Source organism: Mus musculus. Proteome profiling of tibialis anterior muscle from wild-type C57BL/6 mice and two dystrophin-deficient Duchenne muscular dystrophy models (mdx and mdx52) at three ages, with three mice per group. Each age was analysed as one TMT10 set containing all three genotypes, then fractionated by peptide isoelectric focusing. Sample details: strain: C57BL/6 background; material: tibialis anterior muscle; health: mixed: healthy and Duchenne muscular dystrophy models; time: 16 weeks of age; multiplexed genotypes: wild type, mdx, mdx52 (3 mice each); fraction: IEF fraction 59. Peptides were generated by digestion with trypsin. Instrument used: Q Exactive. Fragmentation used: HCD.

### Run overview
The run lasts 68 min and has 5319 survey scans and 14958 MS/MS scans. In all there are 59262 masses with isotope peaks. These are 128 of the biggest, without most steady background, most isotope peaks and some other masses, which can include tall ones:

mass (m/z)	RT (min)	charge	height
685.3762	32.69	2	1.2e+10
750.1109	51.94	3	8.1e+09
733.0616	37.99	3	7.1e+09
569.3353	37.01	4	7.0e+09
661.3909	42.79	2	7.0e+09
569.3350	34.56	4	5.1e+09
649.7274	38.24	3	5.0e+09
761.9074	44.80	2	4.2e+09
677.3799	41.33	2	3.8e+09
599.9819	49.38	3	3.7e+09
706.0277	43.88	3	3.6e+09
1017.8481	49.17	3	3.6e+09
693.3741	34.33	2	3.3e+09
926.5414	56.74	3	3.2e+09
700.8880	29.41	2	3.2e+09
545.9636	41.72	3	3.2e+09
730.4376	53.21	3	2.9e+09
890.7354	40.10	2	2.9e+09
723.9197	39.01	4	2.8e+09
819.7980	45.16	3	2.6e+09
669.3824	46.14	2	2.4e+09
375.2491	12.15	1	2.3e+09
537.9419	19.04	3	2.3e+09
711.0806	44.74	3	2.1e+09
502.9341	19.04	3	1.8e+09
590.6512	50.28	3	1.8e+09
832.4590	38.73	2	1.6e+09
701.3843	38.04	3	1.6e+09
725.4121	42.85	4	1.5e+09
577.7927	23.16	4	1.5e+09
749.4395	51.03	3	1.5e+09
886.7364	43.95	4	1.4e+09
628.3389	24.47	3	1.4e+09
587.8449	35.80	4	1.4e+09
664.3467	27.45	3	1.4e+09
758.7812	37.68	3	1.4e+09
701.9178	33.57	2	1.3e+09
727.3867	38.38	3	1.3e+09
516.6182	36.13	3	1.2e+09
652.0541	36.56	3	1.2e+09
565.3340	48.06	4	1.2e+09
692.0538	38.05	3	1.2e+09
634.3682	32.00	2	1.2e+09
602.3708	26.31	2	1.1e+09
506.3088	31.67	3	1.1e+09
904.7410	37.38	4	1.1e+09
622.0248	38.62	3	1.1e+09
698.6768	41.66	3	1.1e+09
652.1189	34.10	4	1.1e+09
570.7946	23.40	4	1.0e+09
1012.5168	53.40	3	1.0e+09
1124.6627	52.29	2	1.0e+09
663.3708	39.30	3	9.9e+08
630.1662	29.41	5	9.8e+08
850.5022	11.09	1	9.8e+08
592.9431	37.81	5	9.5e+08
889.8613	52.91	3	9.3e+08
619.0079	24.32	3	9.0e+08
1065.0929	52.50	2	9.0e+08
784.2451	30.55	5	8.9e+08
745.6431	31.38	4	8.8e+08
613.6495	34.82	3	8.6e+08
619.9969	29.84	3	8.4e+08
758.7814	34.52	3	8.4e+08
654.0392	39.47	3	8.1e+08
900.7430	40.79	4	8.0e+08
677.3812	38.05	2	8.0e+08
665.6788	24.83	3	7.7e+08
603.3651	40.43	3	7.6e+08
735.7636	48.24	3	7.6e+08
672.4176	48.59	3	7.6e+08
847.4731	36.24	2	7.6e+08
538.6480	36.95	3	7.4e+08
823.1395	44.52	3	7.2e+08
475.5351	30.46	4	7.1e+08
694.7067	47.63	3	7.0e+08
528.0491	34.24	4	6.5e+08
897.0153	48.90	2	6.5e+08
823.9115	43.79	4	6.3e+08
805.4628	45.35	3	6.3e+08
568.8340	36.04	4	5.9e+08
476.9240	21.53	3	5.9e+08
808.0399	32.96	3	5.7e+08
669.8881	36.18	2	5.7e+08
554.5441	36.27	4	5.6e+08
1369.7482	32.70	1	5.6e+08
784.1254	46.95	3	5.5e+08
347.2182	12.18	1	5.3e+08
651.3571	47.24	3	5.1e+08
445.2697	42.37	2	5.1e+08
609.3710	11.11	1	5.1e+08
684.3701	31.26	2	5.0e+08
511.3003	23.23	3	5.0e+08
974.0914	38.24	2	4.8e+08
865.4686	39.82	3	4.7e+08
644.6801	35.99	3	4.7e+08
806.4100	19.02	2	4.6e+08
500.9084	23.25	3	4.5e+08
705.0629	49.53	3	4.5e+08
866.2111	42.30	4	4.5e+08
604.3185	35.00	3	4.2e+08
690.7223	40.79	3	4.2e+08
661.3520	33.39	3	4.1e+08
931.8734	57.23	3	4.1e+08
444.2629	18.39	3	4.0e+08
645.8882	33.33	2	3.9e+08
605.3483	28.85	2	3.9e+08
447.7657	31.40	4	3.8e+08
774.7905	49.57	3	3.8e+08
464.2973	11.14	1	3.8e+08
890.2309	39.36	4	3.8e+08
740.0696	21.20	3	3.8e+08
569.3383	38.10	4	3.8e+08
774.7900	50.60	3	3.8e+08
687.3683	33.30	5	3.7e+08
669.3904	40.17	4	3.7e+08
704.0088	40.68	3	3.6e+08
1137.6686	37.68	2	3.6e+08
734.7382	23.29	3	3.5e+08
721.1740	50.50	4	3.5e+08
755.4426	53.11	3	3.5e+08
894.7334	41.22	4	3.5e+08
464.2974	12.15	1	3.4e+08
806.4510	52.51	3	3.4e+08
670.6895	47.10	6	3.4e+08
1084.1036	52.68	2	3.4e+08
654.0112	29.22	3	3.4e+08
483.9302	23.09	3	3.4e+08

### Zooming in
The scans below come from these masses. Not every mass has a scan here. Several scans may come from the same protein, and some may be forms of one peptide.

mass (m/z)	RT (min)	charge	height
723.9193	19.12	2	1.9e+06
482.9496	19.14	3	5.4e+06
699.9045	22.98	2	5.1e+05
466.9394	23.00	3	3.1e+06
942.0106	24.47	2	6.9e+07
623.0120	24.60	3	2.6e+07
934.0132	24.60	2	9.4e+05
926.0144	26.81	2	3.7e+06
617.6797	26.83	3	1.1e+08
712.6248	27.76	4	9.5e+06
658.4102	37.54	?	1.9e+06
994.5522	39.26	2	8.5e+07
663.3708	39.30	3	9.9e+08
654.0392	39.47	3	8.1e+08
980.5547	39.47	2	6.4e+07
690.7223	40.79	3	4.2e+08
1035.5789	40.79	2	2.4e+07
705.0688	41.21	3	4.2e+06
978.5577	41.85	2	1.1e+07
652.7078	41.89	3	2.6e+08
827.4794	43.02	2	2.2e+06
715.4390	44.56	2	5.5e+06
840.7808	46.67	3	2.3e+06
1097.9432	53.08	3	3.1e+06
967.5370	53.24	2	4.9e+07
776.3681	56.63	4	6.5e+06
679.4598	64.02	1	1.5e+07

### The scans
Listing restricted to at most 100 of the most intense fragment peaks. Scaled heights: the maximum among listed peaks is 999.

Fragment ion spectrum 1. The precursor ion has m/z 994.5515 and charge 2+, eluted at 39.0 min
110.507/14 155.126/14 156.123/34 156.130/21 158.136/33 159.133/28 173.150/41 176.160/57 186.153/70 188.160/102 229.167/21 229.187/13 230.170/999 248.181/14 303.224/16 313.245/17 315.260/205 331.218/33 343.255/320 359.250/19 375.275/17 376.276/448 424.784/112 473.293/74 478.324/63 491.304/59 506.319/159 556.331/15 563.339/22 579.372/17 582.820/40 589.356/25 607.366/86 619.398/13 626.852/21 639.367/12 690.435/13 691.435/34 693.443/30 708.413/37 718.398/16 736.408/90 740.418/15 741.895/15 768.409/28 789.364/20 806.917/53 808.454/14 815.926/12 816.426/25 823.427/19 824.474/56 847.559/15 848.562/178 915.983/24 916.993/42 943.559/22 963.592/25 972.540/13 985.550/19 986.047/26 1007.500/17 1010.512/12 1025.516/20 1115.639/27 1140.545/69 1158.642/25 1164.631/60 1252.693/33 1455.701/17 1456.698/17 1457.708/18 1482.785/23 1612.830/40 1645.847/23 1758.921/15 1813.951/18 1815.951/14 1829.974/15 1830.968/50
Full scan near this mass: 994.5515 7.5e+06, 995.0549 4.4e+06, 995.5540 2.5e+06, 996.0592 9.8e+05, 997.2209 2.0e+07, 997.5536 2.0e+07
Top hit: [+229.1629]-LYTEAW[+31.9898]DK[+229.1629]DK[+229.1629]
Est. probability: 90%
Runners-up: none close
Peaks accounted for: 230.17 [tag ion] | 315.26 [a1] | 343.26 [b1] | 359.25 [y1-17] | 376.28 [y1] | 473.29 [y2-18] | 478.32 [a2] | 491.30 [y2] | 506.32 [b2] | 579.37 [a3] | 582.82 [y5-17^2+] | 589.36 [b3-18] | 607.37 [b3] | 626.85 [y6^2+] | 708.41 [a4] | 718.40 [b4-18] | 736.41 [b4] | 741.90 [y8^2+] | 806.92 [b9^2+] | 823.43 [y9^2+] | 848.56 [y3] | 963.59 [y4] | 985.55 [precursor-18^2+] | 986.05 [precursor-17^2+] | 1007.50 [b6-18] | 1025.52 [b6] | 1140.55 [b7] | 1164.63 [y5-17] | 1252.69 [y6] | 1482.79 [y8] | 1612.83 [b9] | 1645.85 [y9]

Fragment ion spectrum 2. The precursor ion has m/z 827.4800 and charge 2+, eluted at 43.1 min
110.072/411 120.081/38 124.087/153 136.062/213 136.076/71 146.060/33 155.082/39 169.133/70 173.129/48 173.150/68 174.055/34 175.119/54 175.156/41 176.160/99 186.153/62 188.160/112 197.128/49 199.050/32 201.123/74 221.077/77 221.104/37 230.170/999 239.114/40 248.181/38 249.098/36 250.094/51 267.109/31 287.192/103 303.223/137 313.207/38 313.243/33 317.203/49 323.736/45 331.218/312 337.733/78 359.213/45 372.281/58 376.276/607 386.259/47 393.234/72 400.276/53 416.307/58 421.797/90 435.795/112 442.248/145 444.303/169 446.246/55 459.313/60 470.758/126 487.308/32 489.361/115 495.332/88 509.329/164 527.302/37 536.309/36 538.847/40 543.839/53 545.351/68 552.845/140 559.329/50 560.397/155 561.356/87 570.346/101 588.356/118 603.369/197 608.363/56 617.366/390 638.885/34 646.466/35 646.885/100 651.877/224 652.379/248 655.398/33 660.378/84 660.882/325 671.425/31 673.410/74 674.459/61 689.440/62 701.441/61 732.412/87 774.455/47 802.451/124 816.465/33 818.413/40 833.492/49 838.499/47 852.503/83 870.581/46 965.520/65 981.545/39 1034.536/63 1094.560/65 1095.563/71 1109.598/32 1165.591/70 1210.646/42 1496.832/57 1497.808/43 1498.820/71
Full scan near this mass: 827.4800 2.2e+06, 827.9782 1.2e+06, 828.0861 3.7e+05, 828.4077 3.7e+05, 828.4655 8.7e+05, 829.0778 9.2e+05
Top hit: [+229.1629]-TITQEYEAIK[+229.1629]
Est. probability: 99%
Runners-up: none close
Peaks accounted for: 136.08 [Imm-Y] | 230.17 [tag ion] | 303.22 [a1] | 331.22 [b1] | 376.28 [y1] | 416.31 [a2] | 444.30 [b2] | 489.36 [y2] | 545.35 [b3] | 560.40 [y3] | 655.40 [b4-18] | 671.43 [y4-18] | 673.41 [b4] | 689.44 [y4] | 774.46 [a5] | 802.45 [b5] | 852.50 [y5] | 965.52 [b6] | 981.55 [y6] | 1094.56 [b7] | 1095.56 [b7 13C] | 1109.60 [y7] | 1165.59 [b8] | 1210.65 [y8]

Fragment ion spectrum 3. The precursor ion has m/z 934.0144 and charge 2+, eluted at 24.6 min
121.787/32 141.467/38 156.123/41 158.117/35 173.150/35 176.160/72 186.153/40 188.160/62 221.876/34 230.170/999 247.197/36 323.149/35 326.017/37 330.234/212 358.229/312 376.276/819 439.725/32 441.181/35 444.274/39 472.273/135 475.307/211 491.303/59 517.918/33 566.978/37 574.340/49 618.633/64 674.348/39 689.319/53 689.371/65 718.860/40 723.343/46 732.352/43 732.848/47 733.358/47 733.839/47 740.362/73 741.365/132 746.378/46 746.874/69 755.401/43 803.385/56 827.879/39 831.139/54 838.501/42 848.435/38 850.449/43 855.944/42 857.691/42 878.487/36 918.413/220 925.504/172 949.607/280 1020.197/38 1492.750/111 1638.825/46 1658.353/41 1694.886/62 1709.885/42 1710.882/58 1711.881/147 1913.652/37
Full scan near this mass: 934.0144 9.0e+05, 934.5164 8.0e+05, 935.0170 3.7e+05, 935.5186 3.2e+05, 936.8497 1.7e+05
Top hit: [+229.1629]-QNW[+15.9949]EDTK[+229.1629]DK[+229.1629]
Est. probability: 90%
Runners-up: none close
Peaks accounted for: 230.17 [tag ion] | 330.23 [a1] | 358.23 [b1] | 376.28 [y1] | 444.27 [a2] | 472.27 [b2] | 475.31 [y4^2+] | 491.30 [y2] | 574.34 [internal DTK[+229.1629]] | 674.35 [b3] | 689.37 [y7-18^2+] | 746.38 [b8^2+] | 746.87 [b8^2+ 13C] | 755.40 [y8^2+] | 803.39 [b4] | 918.41 [b5] | 925.50 [precursor-17^2+] | 949.61 [y4]

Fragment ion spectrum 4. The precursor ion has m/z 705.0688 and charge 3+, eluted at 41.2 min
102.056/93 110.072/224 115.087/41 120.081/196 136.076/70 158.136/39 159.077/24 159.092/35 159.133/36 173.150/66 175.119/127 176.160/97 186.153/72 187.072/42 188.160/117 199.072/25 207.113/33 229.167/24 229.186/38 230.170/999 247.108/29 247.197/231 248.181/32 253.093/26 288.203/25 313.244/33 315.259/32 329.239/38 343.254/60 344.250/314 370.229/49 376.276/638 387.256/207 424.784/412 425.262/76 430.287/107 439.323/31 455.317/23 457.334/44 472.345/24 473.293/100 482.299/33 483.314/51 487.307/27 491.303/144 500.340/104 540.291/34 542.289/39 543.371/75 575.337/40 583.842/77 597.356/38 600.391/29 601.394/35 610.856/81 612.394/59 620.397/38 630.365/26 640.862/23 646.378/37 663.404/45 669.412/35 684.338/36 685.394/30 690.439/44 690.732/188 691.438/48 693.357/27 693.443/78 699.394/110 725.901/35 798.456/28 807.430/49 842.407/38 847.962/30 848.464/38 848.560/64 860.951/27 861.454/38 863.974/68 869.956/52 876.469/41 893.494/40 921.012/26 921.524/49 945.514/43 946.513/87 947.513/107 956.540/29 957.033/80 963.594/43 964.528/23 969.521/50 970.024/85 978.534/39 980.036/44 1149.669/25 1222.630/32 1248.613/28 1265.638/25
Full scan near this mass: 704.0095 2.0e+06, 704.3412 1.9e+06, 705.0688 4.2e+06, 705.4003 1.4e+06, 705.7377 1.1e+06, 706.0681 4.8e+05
Relative to scan 1, the neutral mass is about 125.10 Da heavier. Shared peaks include that scan's y1, y2, y3 and y4. Moved by the same mass: that scan's b7 to 1265.64 (b8 here).
Top hit: [+229.1629]-R[+0.9840]LYTEAWDK[+229.1629]DK[+229.1629]
Est. probability: 90%
Runners-up: none close
Peaks accounted for: 102.06 [Imm-E] | 136.08 [Imm-Y] | 159.09 [Imm-W] | 230.17 [tag ion] | 376.28 [y1] | 387.26 [b1] | 424.78 [y3^2+] | 472.35 [a2] | 473.29 [y2-18] | 482.30 [y4^2+] | 483.31 [b2-17] | 491.30 [y2] | 500.34 [b2] | 575.34 [y5^2+] | 610.86 [y6^2+] | 646.38 [b3-17] | 663.40 [b3] | 699.39 [precursor-17^3+] | 725.90 [y8^2+] | 807.43 [y9^2+] | 848.56 [y3] | 860.95 [b10-17^2+] | 861.45 [b10-17^2+ 13C] | 863.97 [y10^2+] | 876.47 [b5-17] | 893.49 [b5] | 946.51 [b6-18] | 947.51 [b6-17] | 963.59 [y4] | 964.53 [b6] | 1149.67 [y5] | 1248.61 [b8-17] | 1265.64 [b8]

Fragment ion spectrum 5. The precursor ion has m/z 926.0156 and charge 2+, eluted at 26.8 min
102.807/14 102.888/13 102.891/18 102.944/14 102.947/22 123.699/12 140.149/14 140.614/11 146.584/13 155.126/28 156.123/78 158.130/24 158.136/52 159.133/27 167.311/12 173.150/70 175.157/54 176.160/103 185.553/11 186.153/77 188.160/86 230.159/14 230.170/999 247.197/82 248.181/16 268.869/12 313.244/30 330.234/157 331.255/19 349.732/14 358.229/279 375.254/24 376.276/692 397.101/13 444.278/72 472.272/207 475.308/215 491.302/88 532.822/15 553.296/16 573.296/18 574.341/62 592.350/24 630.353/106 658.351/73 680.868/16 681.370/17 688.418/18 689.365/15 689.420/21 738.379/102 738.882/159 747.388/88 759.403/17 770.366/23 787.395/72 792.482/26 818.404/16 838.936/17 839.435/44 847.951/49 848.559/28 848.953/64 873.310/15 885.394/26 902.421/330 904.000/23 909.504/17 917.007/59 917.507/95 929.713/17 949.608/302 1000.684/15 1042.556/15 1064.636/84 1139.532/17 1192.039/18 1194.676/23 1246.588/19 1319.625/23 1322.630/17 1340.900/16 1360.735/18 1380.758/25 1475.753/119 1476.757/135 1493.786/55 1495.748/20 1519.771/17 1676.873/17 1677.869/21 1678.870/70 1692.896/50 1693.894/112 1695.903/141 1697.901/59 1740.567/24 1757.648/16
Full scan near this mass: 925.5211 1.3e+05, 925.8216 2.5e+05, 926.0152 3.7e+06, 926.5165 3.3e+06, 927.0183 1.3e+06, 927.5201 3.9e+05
Against scan 3, this peptide measures about 16.00 Da lighter. Shared peaks include scan 3's b1, b2, y1, y2, y4 and y4^2+. Moved by the same mass, divided by the ion's charge: that scan's b3 to 658.35, b4 to 787.40, b5 to 902.42, b8^2+ to 738.38.
Top hit: [+229.1629]-QNWEDTK[+229.1629]DK[+229.1629]
Est. probability: 99%
Runners-up: none close
Peaks accounted for: 230.17 [tag ion] | 330.23 [a1] | 358.23 [b1] | 376.28 [y1] | 444.28 [a2] | 472.27 [b2] | 475.31 [y4^2+] | 491.30 [y2] | 532.82 [y5^2+] | 574.34 [internal DTK[+229.1629]] | 630.35 [a3] | 658.35 [b3] | 680.87 [b7^2+] | 681.37 [b7^2+ 13C] | 689.37 [internal DTK[+229.1629]D] | 738.38 [b8^2+] | 738.88 [b8^2+ 13C] | 759.40 [a4] | 770.37 [b4-17] | 787.40 [b4] | 848.56 [y3] | 885.39 [b5-17] | 902.42 [b5] | 917.01 [precursor-18^2+] | 917.51 [precursor-17^2+] | 949.61 [y4] | 1064.64 [y5] | 1360.74 [b7] | 1475.75 [b8] | 1476.76 [b8 13C]

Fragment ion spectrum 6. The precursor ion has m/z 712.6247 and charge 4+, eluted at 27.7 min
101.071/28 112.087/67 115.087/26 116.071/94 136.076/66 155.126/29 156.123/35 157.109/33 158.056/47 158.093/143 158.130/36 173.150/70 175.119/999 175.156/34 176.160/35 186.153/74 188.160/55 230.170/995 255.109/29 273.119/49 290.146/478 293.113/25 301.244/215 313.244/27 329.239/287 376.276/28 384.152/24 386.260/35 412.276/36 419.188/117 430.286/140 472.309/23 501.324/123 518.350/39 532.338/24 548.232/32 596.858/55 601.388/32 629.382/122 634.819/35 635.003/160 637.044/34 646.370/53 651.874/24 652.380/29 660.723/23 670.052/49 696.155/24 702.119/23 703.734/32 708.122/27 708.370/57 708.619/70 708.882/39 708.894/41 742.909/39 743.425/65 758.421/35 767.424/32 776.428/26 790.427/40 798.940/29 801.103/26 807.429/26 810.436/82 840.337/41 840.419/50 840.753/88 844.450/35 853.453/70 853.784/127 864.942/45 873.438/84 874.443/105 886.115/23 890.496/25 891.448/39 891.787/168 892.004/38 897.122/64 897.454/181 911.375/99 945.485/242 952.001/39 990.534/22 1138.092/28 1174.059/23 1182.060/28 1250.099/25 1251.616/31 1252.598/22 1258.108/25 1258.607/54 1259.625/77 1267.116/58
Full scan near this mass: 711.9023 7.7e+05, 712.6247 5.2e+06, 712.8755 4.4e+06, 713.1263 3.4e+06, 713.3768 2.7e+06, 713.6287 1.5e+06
Top hit: [+229.1629]-VTAQNSDK[+229.1629]NYK[+229.1629]AEYEEDR
Est. probability: 99%
Runners-up: none close
Peaks accounted for: 101.07 [Imm-Q] | 112.09 [Imm-R-17] | 136.08 [Imm-Y] | 157.11 [y1-18] | 158.09 [y1-17] | 175.12 [y1] | 230.17 [tag ion] | 273.12 [y2-17] | 290.15 [y2] | 293.11 [internal EY] | 301.24 [a1] | 329.24 [b1] | 412.28 [b2-18] | 419.19 [y3] | 430.29 [b2] | 472.31 [internal K[+229.1629]N] | 501.32 [b3] | 548.23 [y4] | 601.39 [a4] | 629.38 [b4] | 634.82 [y8^2+] | 635.00 [y11^3+] | 646.37 [b11^3+] | 651.87 [b8^2+] | 652.38 [b8^2+ 13C] | 670.05 [b12^3+] | 708.12 [precursor-18^4+] | 708.37 [precursor-17^4+] | 708.62 [precursor-17^4+ 13C] | 708.89 [b9^2+] | 743.43 [b5] | 767.42 [b14^3+] | 790.43 [b10^2+] | 810.44 [b15^3+] | 840.34 [y6] | 840.42 [y17^3+] | 840.75 [y17^3+ 13C] | 853.45 [b16^3+] | 853.78 [b16^3+ 13C] | 891.79 [b17^3+] | 911.38 [y7] | 945.49 [b7] | 952.00 [y11^2+] | 1251.62 [y8-17]

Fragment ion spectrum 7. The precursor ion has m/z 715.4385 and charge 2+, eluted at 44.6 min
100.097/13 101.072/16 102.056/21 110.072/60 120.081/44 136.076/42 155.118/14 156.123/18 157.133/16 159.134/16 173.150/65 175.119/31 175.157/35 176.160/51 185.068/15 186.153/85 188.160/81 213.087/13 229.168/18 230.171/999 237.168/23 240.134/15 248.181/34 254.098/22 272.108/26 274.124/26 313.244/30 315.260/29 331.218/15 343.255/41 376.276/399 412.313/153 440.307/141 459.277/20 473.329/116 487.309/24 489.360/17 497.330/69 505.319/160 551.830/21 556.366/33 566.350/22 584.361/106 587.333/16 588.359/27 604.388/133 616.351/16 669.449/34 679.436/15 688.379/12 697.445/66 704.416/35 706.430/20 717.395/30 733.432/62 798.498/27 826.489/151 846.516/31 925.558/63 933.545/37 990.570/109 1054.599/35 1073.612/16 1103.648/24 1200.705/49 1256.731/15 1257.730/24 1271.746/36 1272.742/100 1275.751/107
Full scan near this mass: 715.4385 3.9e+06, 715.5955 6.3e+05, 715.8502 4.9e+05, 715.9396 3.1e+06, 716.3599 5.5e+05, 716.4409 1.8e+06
Top hit: [+229.1629]-PIGSLEVEK[+229.1629]
Est. probability: 99%
Runners-up: none close
Peaks accounted for: 102.06 [Imm-E] | 230.17 [tag ion] | 376.28 [y1] | 412.31 [a2] | 440.31 [b2] | 487.31 [y2-18] | 497.33 [b3] | 505.32 [y2] | 556.37 [a4] | 566.35 [b4-18] | 584.36 [b4] | 604.39 [y3] | 669.45 [a5] | 679.44 [b5-18] | 697.45 [b5] | 706.43 [precursor-18^2+] | 733.43 [y4] | 798.50 [a6] | 826.49 [b6] | 846.52 [y5] | 925.56 [b7] | 933.55 [y6] | 990.57 [y7] | 1054.60 [b8] | 1103.65 [y8]

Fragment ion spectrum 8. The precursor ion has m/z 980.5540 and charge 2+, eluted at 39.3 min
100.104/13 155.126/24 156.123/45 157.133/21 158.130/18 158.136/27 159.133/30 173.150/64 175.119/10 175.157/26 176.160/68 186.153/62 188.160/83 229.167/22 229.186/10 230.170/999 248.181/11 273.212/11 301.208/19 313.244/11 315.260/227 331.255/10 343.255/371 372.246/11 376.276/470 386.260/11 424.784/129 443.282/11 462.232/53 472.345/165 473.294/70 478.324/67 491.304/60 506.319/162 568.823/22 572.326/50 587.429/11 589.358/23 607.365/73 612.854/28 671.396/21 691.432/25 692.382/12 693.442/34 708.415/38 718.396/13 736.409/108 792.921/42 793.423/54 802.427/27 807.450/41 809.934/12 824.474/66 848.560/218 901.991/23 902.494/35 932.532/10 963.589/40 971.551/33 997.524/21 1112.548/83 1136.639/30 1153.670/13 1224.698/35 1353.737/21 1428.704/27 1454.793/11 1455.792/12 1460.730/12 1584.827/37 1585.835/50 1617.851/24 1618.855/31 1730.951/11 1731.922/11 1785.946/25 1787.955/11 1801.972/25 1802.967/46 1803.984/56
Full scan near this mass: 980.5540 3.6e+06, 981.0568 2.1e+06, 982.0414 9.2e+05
Against scan 1, the neutral mass is about 28.00 Da lighter. Recurring here: scan 1's b1, b2, b3, b4, y1, y2, y3 and y4. Moved by the same mass, divided by the ion's charge: scan 1's b6 to 997.52, b7 to 1112.55, b9 to 1584.83, b9^2+ to 792.92, y6 to 1224.70.
Top hit: [+229.1629]-LYTEAW[+3.9949]DK[+229.1629]DK[+229.1629]
Est. probability: 90%
Runners-up: none close
Peaks accounted for: 230.17 [tag ion] | 315.26 [a1] | 343.26 [b1] | 376.28 [y1] | 473.29 [y2-18] | 478.32 [a2] | 491.30 [y2] | 506.32 [b2] | 568.82 [y5-17^2+] | 589.36 [b3-18] | 607.37 [b3] | 612.85 [y6^2+] | 708.42 [a4] | 718.40 [b4-18] | 736.41 [b4] | 792.92 [b9^2+] | 793.42 [b9^2+ 13C] | 807.45 [b5] | 848.56 [y3] | 963.59 [y4] | 971.55 [precursor-18^2+] | 997.52 [b6] | 1112.55 [b7] | 1136.64 [y5-17] | 1153.67 [y5] | 1224.70 [y6] | 1353.74 [y7] | 1454.79 [y8] | 1455.79 [y8 13C] | 1584.83 [b9] | 1585.84 [b9 13C] | 1617.85 [y9] | 1618.86 [y9 13C]

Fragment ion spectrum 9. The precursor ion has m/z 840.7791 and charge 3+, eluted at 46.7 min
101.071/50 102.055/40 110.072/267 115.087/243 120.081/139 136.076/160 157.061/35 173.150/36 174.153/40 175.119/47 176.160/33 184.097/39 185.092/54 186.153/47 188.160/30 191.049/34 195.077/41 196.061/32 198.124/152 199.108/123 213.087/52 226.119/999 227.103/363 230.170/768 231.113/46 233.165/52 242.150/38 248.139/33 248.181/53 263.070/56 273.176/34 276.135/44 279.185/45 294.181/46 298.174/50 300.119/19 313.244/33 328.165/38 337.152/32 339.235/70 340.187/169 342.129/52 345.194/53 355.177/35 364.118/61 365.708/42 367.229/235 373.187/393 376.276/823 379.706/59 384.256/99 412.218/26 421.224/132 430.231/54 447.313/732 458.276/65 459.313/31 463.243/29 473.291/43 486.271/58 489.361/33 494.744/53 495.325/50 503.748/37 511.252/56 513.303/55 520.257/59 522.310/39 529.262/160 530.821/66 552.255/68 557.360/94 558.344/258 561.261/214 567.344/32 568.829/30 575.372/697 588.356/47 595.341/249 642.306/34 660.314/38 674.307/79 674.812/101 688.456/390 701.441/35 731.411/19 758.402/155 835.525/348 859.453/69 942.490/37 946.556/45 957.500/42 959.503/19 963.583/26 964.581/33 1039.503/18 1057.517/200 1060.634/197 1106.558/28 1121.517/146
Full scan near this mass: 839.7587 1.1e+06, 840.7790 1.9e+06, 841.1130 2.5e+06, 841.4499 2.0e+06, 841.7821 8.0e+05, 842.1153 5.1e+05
Top hit: [+229.1629]-HK[+100.0160]YTM[+15.9949]DPELPQFIQAK[+229.1629]
Est. probability: 90%
Runners-up: none close
Peaks accounted for: 101.07 [Imm-Q] | 102.06 [Imm-E] | 110.07 [Imm-H] | 120.08 [Imm-F] | 136.08 [Imm-Y] | 185.09 [internal DP-28] | 198.12 [internal PQ-28] | 199.11 [internal PE-28] | 213.09 [internal DP] | 226.12 [internal PQ] | 227.10 [internal PE] | 230.17 [tag ion] | 242.15 [internal IQ] | 248.14 [internal QF-28] | 263.07 [internal M[+15.9949]D] | 276.14 [internal QF] | 298.17 [b2^2+] | 339.24 [a1] | 340.19 [internal PEL] | 342.13 [internal DPE] | 364.12 [internal TM[+15.9949]D] | 367.23 [b1] | 373.19 [internal PQF] | 376.28 [y1] | 379.71 [b3^2+] | 421.22 [b4-18^2+] | 430.23 [b4^2+] | 447.31 [y2] | 486.27 [internal LPQF] | 494.74 [b5-18^2+] | 503.75 [b5^2+] | 522.31 [y7-17^2+] | 530.82 [y7^2+] | 552.26 [b6-18^2+] | 557.36 [y3-18] | 558.34 [y3-17] | 561.26 [b6^2+] | 567.34 [a2] | 575.37 [y3] | 595.34 [b2] | 674.31 [b8^2+] | 674.81 [b8^2+ 13C] | 688.46 [y4] | 758.40 [b3] | 835.53 [y5] | 859.45 [b4] | 942.49 [b5-64] | 946.56 [y6-17] | 963.58 [y6] | 1057.52 [b6-64] | 1060.63 [y7] | 1121.52 [b6]

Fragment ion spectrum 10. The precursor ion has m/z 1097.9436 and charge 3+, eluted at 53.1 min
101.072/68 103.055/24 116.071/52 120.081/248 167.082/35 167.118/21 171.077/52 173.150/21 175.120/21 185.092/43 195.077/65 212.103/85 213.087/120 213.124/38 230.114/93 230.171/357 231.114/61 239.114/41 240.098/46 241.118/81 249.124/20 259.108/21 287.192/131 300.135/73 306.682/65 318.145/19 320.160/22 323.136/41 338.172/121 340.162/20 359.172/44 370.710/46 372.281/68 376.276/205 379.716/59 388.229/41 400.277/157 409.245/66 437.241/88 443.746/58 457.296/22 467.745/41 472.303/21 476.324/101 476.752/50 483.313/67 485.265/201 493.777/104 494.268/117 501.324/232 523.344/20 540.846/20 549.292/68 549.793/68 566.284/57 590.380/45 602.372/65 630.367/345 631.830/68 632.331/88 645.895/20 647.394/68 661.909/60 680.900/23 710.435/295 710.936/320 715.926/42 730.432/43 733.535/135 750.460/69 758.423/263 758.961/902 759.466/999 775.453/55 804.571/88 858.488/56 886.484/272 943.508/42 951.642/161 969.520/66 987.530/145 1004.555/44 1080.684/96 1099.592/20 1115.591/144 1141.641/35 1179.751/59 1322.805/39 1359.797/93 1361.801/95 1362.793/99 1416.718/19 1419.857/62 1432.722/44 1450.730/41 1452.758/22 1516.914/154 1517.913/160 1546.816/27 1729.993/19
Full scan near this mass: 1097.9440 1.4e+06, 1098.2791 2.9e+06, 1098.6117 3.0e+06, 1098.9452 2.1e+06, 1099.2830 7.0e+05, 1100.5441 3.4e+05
Top hit: [+229.1629]-GLTEQQTQFTSLPDPPE[+14.0157]VEFAK[+229.1629]K[+229.1629]
Est. probability: 90%
Runners-up: none close
Peaks accounted for: 101.07 [Imm-Q] | 120.08 [Imm-F] | 185.09 [internal PD-28] | 212.10 [internal QT-18] | 213.09 [internal PD] | 213.12 [internal PE[+14.0157]-28] | 230.11 [internal QT] | 230.17 [tag ion] | 231.11 [internal FT-18] | 241.12 [internal PE[+14.0157]] | 249.12 [internal FT] | 287.19 [b1] | 320.16 [internal PPE[+14.0157]-18] | 338.17 [internal PPE[+14.0157]] | 372.28 [a2] | 376.28 [y1] | 400.28 [b2] | 437.24 [internal PPE[+14.0157]V] | 476.32 [y4^2+] | 483.31 [b3-18] | 501.32 [b3] | 540.85 [y5^2+] | 566.28 [internal PPE[+14.0157]VE] | 590.38 [y6^2+] | 602.37 [a4] | 630.37 [b4] | 661.91 [y7^2+] | 710.44 [y8^2+] | 710.94 [y8^2+ 13C] | 730.43 [a5] | 733.54 [y2] | 758.42 [b5] | 758.96 [y9^2+] | 759.47 [y9^2+ 13C] | 804.57 [y3] | 858.49 [a6] | 886.48 [b6] | 951.64 [y4] | 969.52 [b7-18] | 987.53 [b7] | 1080.68 [y5] | 1115.59 [b8] | 1179.75 [y6] | 1322.81 [y7] | 1419.86 [y8] | 1432.72 [b11-18] | 1450.73 [b11] | 1516.91 [y9] | 1517.91 [y9 13C]

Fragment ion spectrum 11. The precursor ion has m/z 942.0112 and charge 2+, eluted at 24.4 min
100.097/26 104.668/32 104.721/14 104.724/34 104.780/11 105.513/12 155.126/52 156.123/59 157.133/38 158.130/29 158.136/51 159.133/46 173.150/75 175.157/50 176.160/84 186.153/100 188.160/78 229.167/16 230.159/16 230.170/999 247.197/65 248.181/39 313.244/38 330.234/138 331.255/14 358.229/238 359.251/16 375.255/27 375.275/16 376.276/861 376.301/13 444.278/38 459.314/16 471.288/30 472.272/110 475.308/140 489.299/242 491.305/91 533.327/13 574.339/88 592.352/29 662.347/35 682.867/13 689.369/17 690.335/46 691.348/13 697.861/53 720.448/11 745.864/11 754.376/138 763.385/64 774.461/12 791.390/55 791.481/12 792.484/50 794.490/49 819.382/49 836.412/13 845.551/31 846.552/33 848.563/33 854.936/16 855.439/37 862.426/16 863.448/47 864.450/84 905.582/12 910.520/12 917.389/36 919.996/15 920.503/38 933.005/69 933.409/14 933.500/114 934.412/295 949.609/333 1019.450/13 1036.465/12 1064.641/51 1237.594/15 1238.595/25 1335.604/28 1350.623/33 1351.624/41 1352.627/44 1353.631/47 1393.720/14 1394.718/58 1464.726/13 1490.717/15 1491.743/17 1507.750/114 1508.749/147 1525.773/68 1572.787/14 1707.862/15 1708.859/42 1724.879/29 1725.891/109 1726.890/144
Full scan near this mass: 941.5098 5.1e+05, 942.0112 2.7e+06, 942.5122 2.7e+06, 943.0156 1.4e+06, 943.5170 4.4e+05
Compared with scan 5, the neutral mass is about 31.99 Da heavier. Shared peaks include scan 5's b1, b2, y1, y2, y3, y4, y4^2+ and y5. Shifted by that mass, divided by the ion's charge: that scan's b3 to 690.34, b4 to 819.38, b5 to 934.41, b8 to 1507.75, b8^2+ to 754.38.
Top hit: [+229.1629]-QNW[+31.9898]EDTK[+229.1629]DK[+229.1629]
Est. probability: 90%
Runners-up: none close
Peaks accounted for: 230.17 [tag ion] | 330.23 [a1] | 358.23 [b1] | 359.25 [y1-17] | 376.28 [y1] | 444.28 [a2] | 459.31 [internal TK[+229.1629]] | 472.27 [b2] | 475.31 [y4^2+] | 491.31 [y2] | 574.34 [internal DTK[+229.1629]] | 662.35 [a3] | 689.37 [internal DTK[+229.1629]D] | 690.34 [b3] | 697.86 [y7-17^2+] | 745.86 [b8-17^2+] | 754.38 [b8^2+] | 791.39 [a4] | 819.38 [b4] | 848.56 [y3] | 917.39 [b5-17] | 933.01 [precursor-18^2+] | 933.50 [precursor-17^2+] | 934.41 [b5] | 949.61 [y4] | 1064.64 [y5] | 1394.72 [y7-17] | 1490.72 [b8-17] | 1507.75 [b8] | 1508.75 [b8 13C]

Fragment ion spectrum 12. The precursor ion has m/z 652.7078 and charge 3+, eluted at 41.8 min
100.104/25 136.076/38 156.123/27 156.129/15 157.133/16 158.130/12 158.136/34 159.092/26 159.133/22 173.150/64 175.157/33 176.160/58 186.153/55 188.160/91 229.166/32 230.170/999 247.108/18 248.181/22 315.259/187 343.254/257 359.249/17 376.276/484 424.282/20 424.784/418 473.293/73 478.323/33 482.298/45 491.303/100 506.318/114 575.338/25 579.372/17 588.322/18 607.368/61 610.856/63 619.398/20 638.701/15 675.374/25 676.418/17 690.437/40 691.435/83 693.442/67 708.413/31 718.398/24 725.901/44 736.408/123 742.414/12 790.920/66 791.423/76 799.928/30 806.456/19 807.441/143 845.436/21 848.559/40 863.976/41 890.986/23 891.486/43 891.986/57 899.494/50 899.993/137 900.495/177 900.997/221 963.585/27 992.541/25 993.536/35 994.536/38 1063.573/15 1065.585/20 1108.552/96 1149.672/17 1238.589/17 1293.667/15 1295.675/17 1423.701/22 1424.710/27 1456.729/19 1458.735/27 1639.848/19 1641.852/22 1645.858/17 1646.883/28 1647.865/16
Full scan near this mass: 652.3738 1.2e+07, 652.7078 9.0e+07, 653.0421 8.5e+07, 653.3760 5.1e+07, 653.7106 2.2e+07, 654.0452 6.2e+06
Compared with scan 8, this peptide measures about 3.99 Da lighter. Recurring here: that scan's b2, b3, b4, b5, y1, y2, y3 and y4. Moved by the same mass, divided by the ion's charge: scan 8's b7 to 1108.55, b9^2+ to 790.92, y5 to 1149.67, y6^2+ to 610.86.
Top hit: [+229.1629]-LYTEAWDK[+229.1629]DK[+229.1629]
Est. probability: 99%
Runners-up: none close
Peaks accounted for: 136.08 [Imm-Y] | 159.09 [Imm-W] | 230.17 [tag ion] | 315.26 [a1] | 343.25 [b1] | 359.25 [y1-17] | 376.28 [y1] | 424.78 [y3^2+] | 473.29 [y2-18] | 478.32 [a2] | 482.30 [y4^2+] | 491.30 [y2] | 506.32 [b2] | 575.34 [y5^2+] | 579.37 [a3] | 588.32 [internal DK[+229.1629]D] | 607.37 [b3] | 610.86 [y6^2+] | 675.37 [y7^2+] | 708.41 [a4] | 718.40 [b4-18] | 725.90 [y8^2+] | 736.41 [b4] | 790.92 [b9^2+] | 791.42 [b9^2+ 13C] | 807.44 [b5] | 848.56 [y3] | 963.59 [y4] | 1108.55 [b7] | 1149.67 [y5]

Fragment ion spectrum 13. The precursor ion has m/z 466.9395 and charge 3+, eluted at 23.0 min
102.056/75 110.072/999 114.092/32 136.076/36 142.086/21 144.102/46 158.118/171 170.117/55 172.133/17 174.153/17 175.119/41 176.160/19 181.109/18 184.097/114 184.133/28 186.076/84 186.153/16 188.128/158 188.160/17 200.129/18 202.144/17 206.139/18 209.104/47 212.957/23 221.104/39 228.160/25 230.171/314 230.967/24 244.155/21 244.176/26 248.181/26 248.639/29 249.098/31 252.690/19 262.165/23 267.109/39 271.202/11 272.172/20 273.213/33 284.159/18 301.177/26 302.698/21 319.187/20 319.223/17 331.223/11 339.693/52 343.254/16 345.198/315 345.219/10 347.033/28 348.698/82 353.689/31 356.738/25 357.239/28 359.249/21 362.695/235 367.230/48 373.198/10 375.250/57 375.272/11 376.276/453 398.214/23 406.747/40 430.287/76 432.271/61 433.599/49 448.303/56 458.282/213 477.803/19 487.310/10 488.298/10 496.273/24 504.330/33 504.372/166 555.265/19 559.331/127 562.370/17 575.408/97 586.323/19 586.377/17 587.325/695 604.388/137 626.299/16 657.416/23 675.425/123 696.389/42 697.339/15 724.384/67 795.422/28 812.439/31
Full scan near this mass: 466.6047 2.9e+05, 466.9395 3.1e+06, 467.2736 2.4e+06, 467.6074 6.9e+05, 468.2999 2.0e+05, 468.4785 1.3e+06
Top hit: [+229.1629]-DIEHAK[+100.0160]K[+229.1629]
Est. probability: 90%
Runners-up: none close
Peaks accounted for: 102.06 [Imm-E] | 110.07 [Imm-H] | 181.11 [internal HA-28] | 209.10 [internal HA] | 230.17 [tag ion] | 249.10 [internal EH-18] | 267.11 [internal EH] | 302.70 [y2^2+] | 345.20 [b1] | 353.69 [b4-18^2+] | 359.25 [y1-17] | 362.70 [b4^2+] | 376.28 [y1] | 398.21 [b5^2+] | 406.75 [y4^2+] | 430.29 [a2] | 458.28 [b2] | 559.33 [a3] | 586.38 [y2-18] | 587.33 [b3] | 604.39 [y2] | 657.42 [y3-18] | 675.43 [y3] | 696.39 [a4] | 724.38 [b4] | 795.42 [b5]

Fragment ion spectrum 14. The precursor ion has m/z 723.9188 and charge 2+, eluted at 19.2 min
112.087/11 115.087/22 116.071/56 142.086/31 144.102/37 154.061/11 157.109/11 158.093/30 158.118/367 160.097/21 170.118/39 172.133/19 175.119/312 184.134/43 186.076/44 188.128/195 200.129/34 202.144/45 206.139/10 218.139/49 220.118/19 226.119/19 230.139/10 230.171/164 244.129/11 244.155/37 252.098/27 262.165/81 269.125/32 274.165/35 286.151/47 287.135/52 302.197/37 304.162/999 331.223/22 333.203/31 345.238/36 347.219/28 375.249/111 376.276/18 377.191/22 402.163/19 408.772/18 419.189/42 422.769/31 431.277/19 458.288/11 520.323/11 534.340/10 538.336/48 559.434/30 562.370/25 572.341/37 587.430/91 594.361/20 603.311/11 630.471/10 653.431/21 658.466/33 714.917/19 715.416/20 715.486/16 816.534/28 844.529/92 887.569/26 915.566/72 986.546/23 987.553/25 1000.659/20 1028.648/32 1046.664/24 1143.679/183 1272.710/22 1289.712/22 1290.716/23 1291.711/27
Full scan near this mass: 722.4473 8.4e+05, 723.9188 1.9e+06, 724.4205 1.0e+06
Top hit: [+229.1629]-K[+229.1629]AGEALN[+0.9840]ER
Est. probability: 99%
Runners-up: none close
Peaks accounted for: 112.09 [Imm-R-17] | 157.11 [y1-18] | 158.09 [y1-17] | 175.12 [y1] | 230.17 [tag ion] | 286.15 [y2-18] | 287.14 [y2-17] | 304.16 [y2] | 402.16 [y3-17] | 419.19 [y3] | 422.77 [b4^2+] | 458.29 [b5^2+] | 559.43 [a1] | 572.34 [b7^2+] | 587.43 [b1] | 603.31 [y5] | 630.47 [a2] | 658.47 [b2] | 714.92 [precursor-18^2+] | 715.42 [precursor-18^2+ 13C] | 715.49 [b3] | 816.53 [a4] | 844.53 [b4] | 887.57 [a5] | 915.57 [b5] | 1000.66 [a6] | 1028.65 [b6] | 1143.68 [b7] | 1272.71 [b8]

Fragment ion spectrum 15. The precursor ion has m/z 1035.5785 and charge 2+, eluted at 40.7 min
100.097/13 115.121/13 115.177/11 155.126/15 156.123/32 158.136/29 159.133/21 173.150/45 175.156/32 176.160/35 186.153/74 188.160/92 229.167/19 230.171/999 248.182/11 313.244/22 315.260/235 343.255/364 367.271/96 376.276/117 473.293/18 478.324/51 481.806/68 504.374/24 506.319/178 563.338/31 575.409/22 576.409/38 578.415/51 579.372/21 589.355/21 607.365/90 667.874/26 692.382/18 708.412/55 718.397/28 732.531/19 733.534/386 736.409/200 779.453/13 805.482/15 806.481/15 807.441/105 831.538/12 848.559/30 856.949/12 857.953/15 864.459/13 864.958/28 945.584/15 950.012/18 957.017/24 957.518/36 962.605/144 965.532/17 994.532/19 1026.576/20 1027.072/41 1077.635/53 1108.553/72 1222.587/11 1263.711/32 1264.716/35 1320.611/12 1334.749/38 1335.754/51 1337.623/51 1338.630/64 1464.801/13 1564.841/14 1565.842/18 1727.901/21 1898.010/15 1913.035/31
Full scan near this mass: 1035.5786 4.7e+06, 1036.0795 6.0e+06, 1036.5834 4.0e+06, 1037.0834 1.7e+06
Top hit: [+229.1629]-LYTEAWDNDK[+229.1629]K[+229.1629]
Est. probability: 99%
Runners-up: none close
Peaks accounted for: 230.17 [tag ion] | 315.26 [a1] | 343.26 [b1] | 376.28 [y1] | 473.29 [internal DK[+229.1629]] | 478.32 [a2] | 506.32 [b2] | 579.37 [a3] | 589.36 [b3-18] | 607.37 [b3] | 667.87 [y7^2+] | 708.41 [a4] | 718.40 [b4-18] | 733.53 [y2] | 736.41 [b4] | 779.45 [a5] | 807.44 [b5] | 831.54 [y3-17] | 848.56 [y3] | 864.46 [y10^2+] | 945.58 [y4-17] | 962.61 [y4] | 1026.58 [precursor-18^2+] | 1027.07 [precursor-17^2+] | 1077.64 [y5] | 1108.55 [b7] | 1222.59 [b8] | 1263.71 [y6] | 1264.72 [y6 13C] | 1334.75 [y7] | 1335.75 [y7 13C] | 1337.62 [b9] | 1338.63 [b9 13C] | 1564.84 [y9] | 1565.84 [y9 13C] | 1727.90 [y10]

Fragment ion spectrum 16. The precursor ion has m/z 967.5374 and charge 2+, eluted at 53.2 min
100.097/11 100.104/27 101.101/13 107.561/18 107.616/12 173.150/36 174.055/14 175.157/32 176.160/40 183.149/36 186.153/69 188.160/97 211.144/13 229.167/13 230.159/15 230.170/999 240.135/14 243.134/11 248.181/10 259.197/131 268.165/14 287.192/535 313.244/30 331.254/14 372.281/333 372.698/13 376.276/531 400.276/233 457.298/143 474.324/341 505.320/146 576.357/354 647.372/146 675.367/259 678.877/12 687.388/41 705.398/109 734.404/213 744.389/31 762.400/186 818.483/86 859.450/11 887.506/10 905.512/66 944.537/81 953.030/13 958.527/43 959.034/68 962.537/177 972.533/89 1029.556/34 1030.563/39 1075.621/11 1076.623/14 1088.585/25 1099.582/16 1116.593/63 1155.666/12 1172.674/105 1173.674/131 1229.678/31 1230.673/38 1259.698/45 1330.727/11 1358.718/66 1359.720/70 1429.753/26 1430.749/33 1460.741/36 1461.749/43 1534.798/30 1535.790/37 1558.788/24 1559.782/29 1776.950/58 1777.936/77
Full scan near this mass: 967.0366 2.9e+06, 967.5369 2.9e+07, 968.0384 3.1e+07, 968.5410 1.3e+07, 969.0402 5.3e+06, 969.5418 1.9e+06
Top hit: [+229.1629]-GIGW[+31.9898]SPLGSLEAEK[+229.1629]
Est. probability: 90%
Runners-up: none close
Peaks accounted for: 183.15 [internal PL-28] | 211.14 [internal PL] | 230.17 [tag ion] | 243.13 [internal LE] | 259.20 [a1] | 268.17 [internal PLG] | 287.19 [b1] | 372.28 [a2] | 376.28 [y1] | 400.28 [b2] | 457.30 [b3] | 505.32 [y2] | 576.36 [y3] | 647.37 [a4] | 675.37 [b4] | 687.39 [y4-18] | 705.40 [y4] | 734.40 [a5] | 744.39 [b5-18] | 762.40 [b5] | 818.48 [y5] | 859.45 [b6] | 887.51 [y6-18] | 905.51 [y6] | 944.54 [a7] | 958.53 [precursor-18^2+] | 959.03 [precursor-18^2+ 13C] | 962.54 [y7] | 972.53 [b7] | 1029.56 [b8] | 1030.56 [b8 13C] | 1075.62 [y8] | 1076.62 [y8 13C] | 1116.59 [b9] | 1172.67 [y9] | 1173.67 [y9 13C] | 1229.68 [b10] | 1230.67 [b10 13C] | 1259.70 [y10] | 1330.73 [a11] | 1358.72 [b11] | 1359.72 [b11 13C] | 1429.75 [b12] | 1430.75 [b12 13C] | 1460.74 [y11-17] | 1461.75 [y11-17 13C] | 1534.80 [y12] | 1535.79 [y12 13C] | 1558.79 [b13] | 1559.78 [b13 13C]

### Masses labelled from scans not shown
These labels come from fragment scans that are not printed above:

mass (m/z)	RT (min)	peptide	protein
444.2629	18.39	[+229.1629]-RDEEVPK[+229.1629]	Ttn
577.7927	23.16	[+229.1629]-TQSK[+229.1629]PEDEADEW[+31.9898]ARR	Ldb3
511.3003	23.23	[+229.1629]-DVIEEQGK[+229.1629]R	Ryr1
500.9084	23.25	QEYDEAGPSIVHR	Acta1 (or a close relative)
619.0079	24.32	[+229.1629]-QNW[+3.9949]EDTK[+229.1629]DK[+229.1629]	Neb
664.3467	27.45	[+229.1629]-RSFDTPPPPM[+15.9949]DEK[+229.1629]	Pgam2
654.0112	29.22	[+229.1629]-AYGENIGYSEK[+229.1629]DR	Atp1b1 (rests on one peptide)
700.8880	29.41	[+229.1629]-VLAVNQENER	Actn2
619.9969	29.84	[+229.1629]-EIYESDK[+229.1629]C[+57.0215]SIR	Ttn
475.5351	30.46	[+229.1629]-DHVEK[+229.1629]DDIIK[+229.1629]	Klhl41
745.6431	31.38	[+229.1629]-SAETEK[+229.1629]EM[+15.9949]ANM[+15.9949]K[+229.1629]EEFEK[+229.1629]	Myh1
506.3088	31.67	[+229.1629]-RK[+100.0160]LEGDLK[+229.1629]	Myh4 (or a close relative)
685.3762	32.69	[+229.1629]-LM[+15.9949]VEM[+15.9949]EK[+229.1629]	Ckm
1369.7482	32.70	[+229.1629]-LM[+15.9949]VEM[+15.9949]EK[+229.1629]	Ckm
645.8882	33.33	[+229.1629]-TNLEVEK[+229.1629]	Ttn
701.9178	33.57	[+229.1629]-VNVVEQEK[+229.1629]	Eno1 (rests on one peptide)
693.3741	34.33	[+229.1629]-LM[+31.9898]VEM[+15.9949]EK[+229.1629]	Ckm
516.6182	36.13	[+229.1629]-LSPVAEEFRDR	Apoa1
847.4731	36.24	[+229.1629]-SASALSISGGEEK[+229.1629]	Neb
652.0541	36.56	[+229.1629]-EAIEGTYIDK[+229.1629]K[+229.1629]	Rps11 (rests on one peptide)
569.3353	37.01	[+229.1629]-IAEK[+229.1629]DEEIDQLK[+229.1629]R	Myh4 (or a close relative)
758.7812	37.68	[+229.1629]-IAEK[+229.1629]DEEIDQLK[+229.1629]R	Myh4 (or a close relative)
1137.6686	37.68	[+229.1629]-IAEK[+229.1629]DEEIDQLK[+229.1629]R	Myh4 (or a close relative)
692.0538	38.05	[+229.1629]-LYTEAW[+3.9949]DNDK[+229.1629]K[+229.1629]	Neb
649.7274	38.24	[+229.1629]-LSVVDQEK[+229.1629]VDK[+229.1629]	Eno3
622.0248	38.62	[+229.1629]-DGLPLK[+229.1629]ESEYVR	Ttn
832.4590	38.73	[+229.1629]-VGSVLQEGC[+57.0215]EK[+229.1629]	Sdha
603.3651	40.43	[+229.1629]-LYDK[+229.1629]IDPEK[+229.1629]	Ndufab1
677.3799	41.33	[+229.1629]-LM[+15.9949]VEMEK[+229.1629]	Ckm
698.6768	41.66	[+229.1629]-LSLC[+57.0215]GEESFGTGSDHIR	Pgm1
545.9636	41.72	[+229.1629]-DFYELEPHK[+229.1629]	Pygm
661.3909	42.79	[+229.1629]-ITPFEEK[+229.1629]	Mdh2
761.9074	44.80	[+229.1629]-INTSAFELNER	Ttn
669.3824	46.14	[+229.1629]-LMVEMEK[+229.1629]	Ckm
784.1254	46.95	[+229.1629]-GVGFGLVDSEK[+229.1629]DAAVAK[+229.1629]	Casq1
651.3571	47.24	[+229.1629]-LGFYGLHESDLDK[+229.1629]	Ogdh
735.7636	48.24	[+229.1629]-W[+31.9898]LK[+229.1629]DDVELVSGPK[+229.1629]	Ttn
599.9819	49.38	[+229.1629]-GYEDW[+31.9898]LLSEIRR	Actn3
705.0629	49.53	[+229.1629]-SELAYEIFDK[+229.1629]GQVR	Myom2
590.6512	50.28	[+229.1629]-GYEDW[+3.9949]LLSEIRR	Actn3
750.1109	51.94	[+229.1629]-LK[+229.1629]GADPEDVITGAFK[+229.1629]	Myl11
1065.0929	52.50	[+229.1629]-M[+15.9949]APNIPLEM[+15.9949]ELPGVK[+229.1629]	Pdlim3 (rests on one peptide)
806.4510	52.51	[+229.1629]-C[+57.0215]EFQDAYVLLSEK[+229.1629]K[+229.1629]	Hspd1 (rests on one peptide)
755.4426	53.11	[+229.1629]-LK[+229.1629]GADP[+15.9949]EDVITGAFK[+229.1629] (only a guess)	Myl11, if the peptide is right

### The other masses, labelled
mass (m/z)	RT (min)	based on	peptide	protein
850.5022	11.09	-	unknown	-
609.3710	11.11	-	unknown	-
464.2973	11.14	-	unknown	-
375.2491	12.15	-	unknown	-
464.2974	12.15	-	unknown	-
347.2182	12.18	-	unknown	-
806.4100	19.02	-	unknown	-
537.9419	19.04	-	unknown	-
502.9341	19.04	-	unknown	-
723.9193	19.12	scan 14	[+229.1629]-K[+229.1629]AGEALN[+0.9840]ER	Neb
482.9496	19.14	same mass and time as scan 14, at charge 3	[+229.1629]-K[+229.1629]AGEALN[+0.9840]ER	Neb
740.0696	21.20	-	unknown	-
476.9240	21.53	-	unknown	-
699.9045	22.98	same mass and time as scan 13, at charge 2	[+229.1629]-DIEHAK[+100.0160]K[+229.1629]	Neb
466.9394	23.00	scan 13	[+229.1629]-DIEHAK[+100.0160]K[+229.1629]	Neb
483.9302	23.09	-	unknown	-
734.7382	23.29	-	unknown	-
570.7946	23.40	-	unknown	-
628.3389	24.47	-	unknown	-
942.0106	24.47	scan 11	[+229.1629]-QNW[+31.9898]EDTK[+229.1629]DK[+229.1629]	Neb
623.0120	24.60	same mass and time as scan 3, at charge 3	[+229.1629]-QNW[+15.9949]EDTK[+229.1629]DK[+229.1629]	Neb
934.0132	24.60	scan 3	[+229.1629]-QNW[+15.9949]EDTK[+229.1629]DK[+229.1629]	Neb
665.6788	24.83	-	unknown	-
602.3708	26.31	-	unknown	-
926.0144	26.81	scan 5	[+229.1629]-QNWEDTK[+229.1629]DK[+229.1629]	Neb
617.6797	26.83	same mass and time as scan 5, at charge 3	[+229.1629]-QNWEDTK[+229.1629]DK[+229.1629]	Neb
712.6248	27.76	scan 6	[+229.1629]-VTAQNSDK[+229.1629]NYK[+229.1629]AEYEEDR	Neb
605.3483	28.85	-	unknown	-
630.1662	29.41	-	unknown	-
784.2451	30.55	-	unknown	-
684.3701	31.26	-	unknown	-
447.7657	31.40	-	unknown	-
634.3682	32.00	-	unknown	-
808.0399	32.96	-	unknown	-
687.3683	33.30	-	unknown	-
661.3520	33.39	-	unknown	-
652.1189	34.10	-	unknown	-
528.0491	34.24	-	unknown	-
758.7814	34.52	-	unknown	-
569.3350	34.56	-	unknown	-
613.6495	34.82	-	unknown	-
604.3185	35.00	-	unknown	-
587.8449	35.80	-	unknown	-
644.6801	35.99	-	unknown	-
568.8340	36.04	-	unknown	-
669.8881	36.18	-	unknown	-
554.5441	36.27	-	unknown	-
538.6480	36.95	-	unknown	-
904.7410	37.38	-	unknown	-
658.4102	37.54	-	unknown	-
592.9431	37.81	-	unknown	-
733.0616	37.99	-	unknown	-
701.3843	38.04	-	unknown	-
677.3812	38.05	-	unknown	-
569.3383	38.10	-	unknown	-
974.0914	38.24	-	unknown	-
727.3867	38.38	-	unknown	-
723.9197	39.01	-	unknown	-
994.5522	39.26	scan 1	[+229.1629]-LYTEAW[+31.9898]DK[+229.1629]DK[+229.1629]	Neb
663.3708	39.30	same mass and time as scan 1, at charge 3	[+229.1629]-LYTEAW[+31.9898]DK[+229.1629]DK[+229.1629]	Neb
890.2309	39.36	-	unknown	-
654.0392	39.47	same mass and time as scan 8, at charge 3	[+229.1629]-LYTEAW[+3.9949]DK[+229.1629]DK[+229.1629]	Neb
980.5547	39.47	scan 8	[+229.1629]-LYTEAW[+3.9949]DK[+229.1629]DK[+229.1629]	Neb
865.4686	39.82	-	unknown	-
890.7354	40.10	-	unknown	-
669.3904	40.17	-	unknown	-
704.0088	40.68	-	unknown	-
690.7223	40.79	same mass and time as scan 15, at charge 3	[+229.1629]-LYTEAWDNDK[+229.1629]K[+229.1629]	Neb
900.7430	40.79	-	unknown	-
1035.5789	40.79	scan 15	[+229.1629]-LYTEAWDNDK[+229.1629]K[+229.1629]	Neb
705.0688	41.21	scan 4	[+229.1629]-R[+0.9840]LYTEAWDK[+229.1629]DK[+229.1629]	Neb
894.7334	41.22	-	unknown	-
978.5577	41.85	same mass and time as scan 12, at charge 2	[+229.1629]-LYTEAWDK[+229.1629]DK[+229.1629]	Neb
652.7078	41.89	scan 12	[+229.1629]-LYTEAWDK[+229.1629]DK[+229.1629]	Neb
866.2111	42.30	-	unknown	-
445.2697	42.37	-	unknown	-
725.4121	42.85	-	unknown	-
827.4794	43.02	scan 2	[+229.1629]-TITQEYEAIK[+229.1629]	Neb
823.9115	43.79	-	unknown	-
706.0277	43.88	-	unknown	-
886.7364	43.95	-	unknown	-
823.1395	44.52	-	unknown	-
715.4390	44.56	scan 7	[+229.1629]-PIGSLEVEK[+229.1629]	Neb
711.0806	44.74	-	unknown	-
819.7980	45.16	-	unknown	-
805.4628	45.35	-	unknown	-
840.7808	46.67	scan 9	[+229.1629]-HK[+100.0160]YTM[+15.9949]DPELPQFIQAK[+229.1629]	Neb
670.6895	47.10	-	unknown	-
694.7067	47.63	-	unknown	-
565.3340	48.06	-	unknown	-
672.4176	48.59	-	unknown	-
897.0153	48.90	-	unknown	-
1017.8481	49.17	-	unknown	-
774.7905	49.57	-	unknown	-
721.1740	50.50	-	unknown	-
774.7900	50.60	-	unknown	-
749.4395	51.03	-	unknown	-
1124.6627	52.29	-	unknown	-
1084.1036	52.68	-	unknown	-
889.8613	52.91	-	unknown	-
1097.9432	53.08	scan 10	[+229.1629]-GLTEQQTQFTSLPDPPE[+14.0157]VEFAK[+229.1629]K[+229.1629]	Neb
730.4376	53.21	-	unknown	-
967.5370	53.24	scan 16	[+229.1629]-GIGW[+31.9898]SPLGSLEAEK[+229.1629]	Neb
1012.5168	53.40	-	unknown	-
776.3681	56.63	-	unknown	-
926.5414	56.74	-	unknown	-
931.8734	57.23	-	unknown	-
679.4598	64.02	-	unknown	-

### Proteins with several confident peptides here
- Scans 1, 2, 3, 4, 5, 6, 7, 8, 9, 10, 11, 12, 13, 14, 15 and 16: 12 peptides of Nebulin (Neb, A0A571BF58). These scans cover residues 151-157, 169-177, 240-262, 444-461, 469-478, 1446-1454, 1457-1465, 1509-1524, 2416-2429, 2959-2969 and 3689-3699 of its 7523 residues.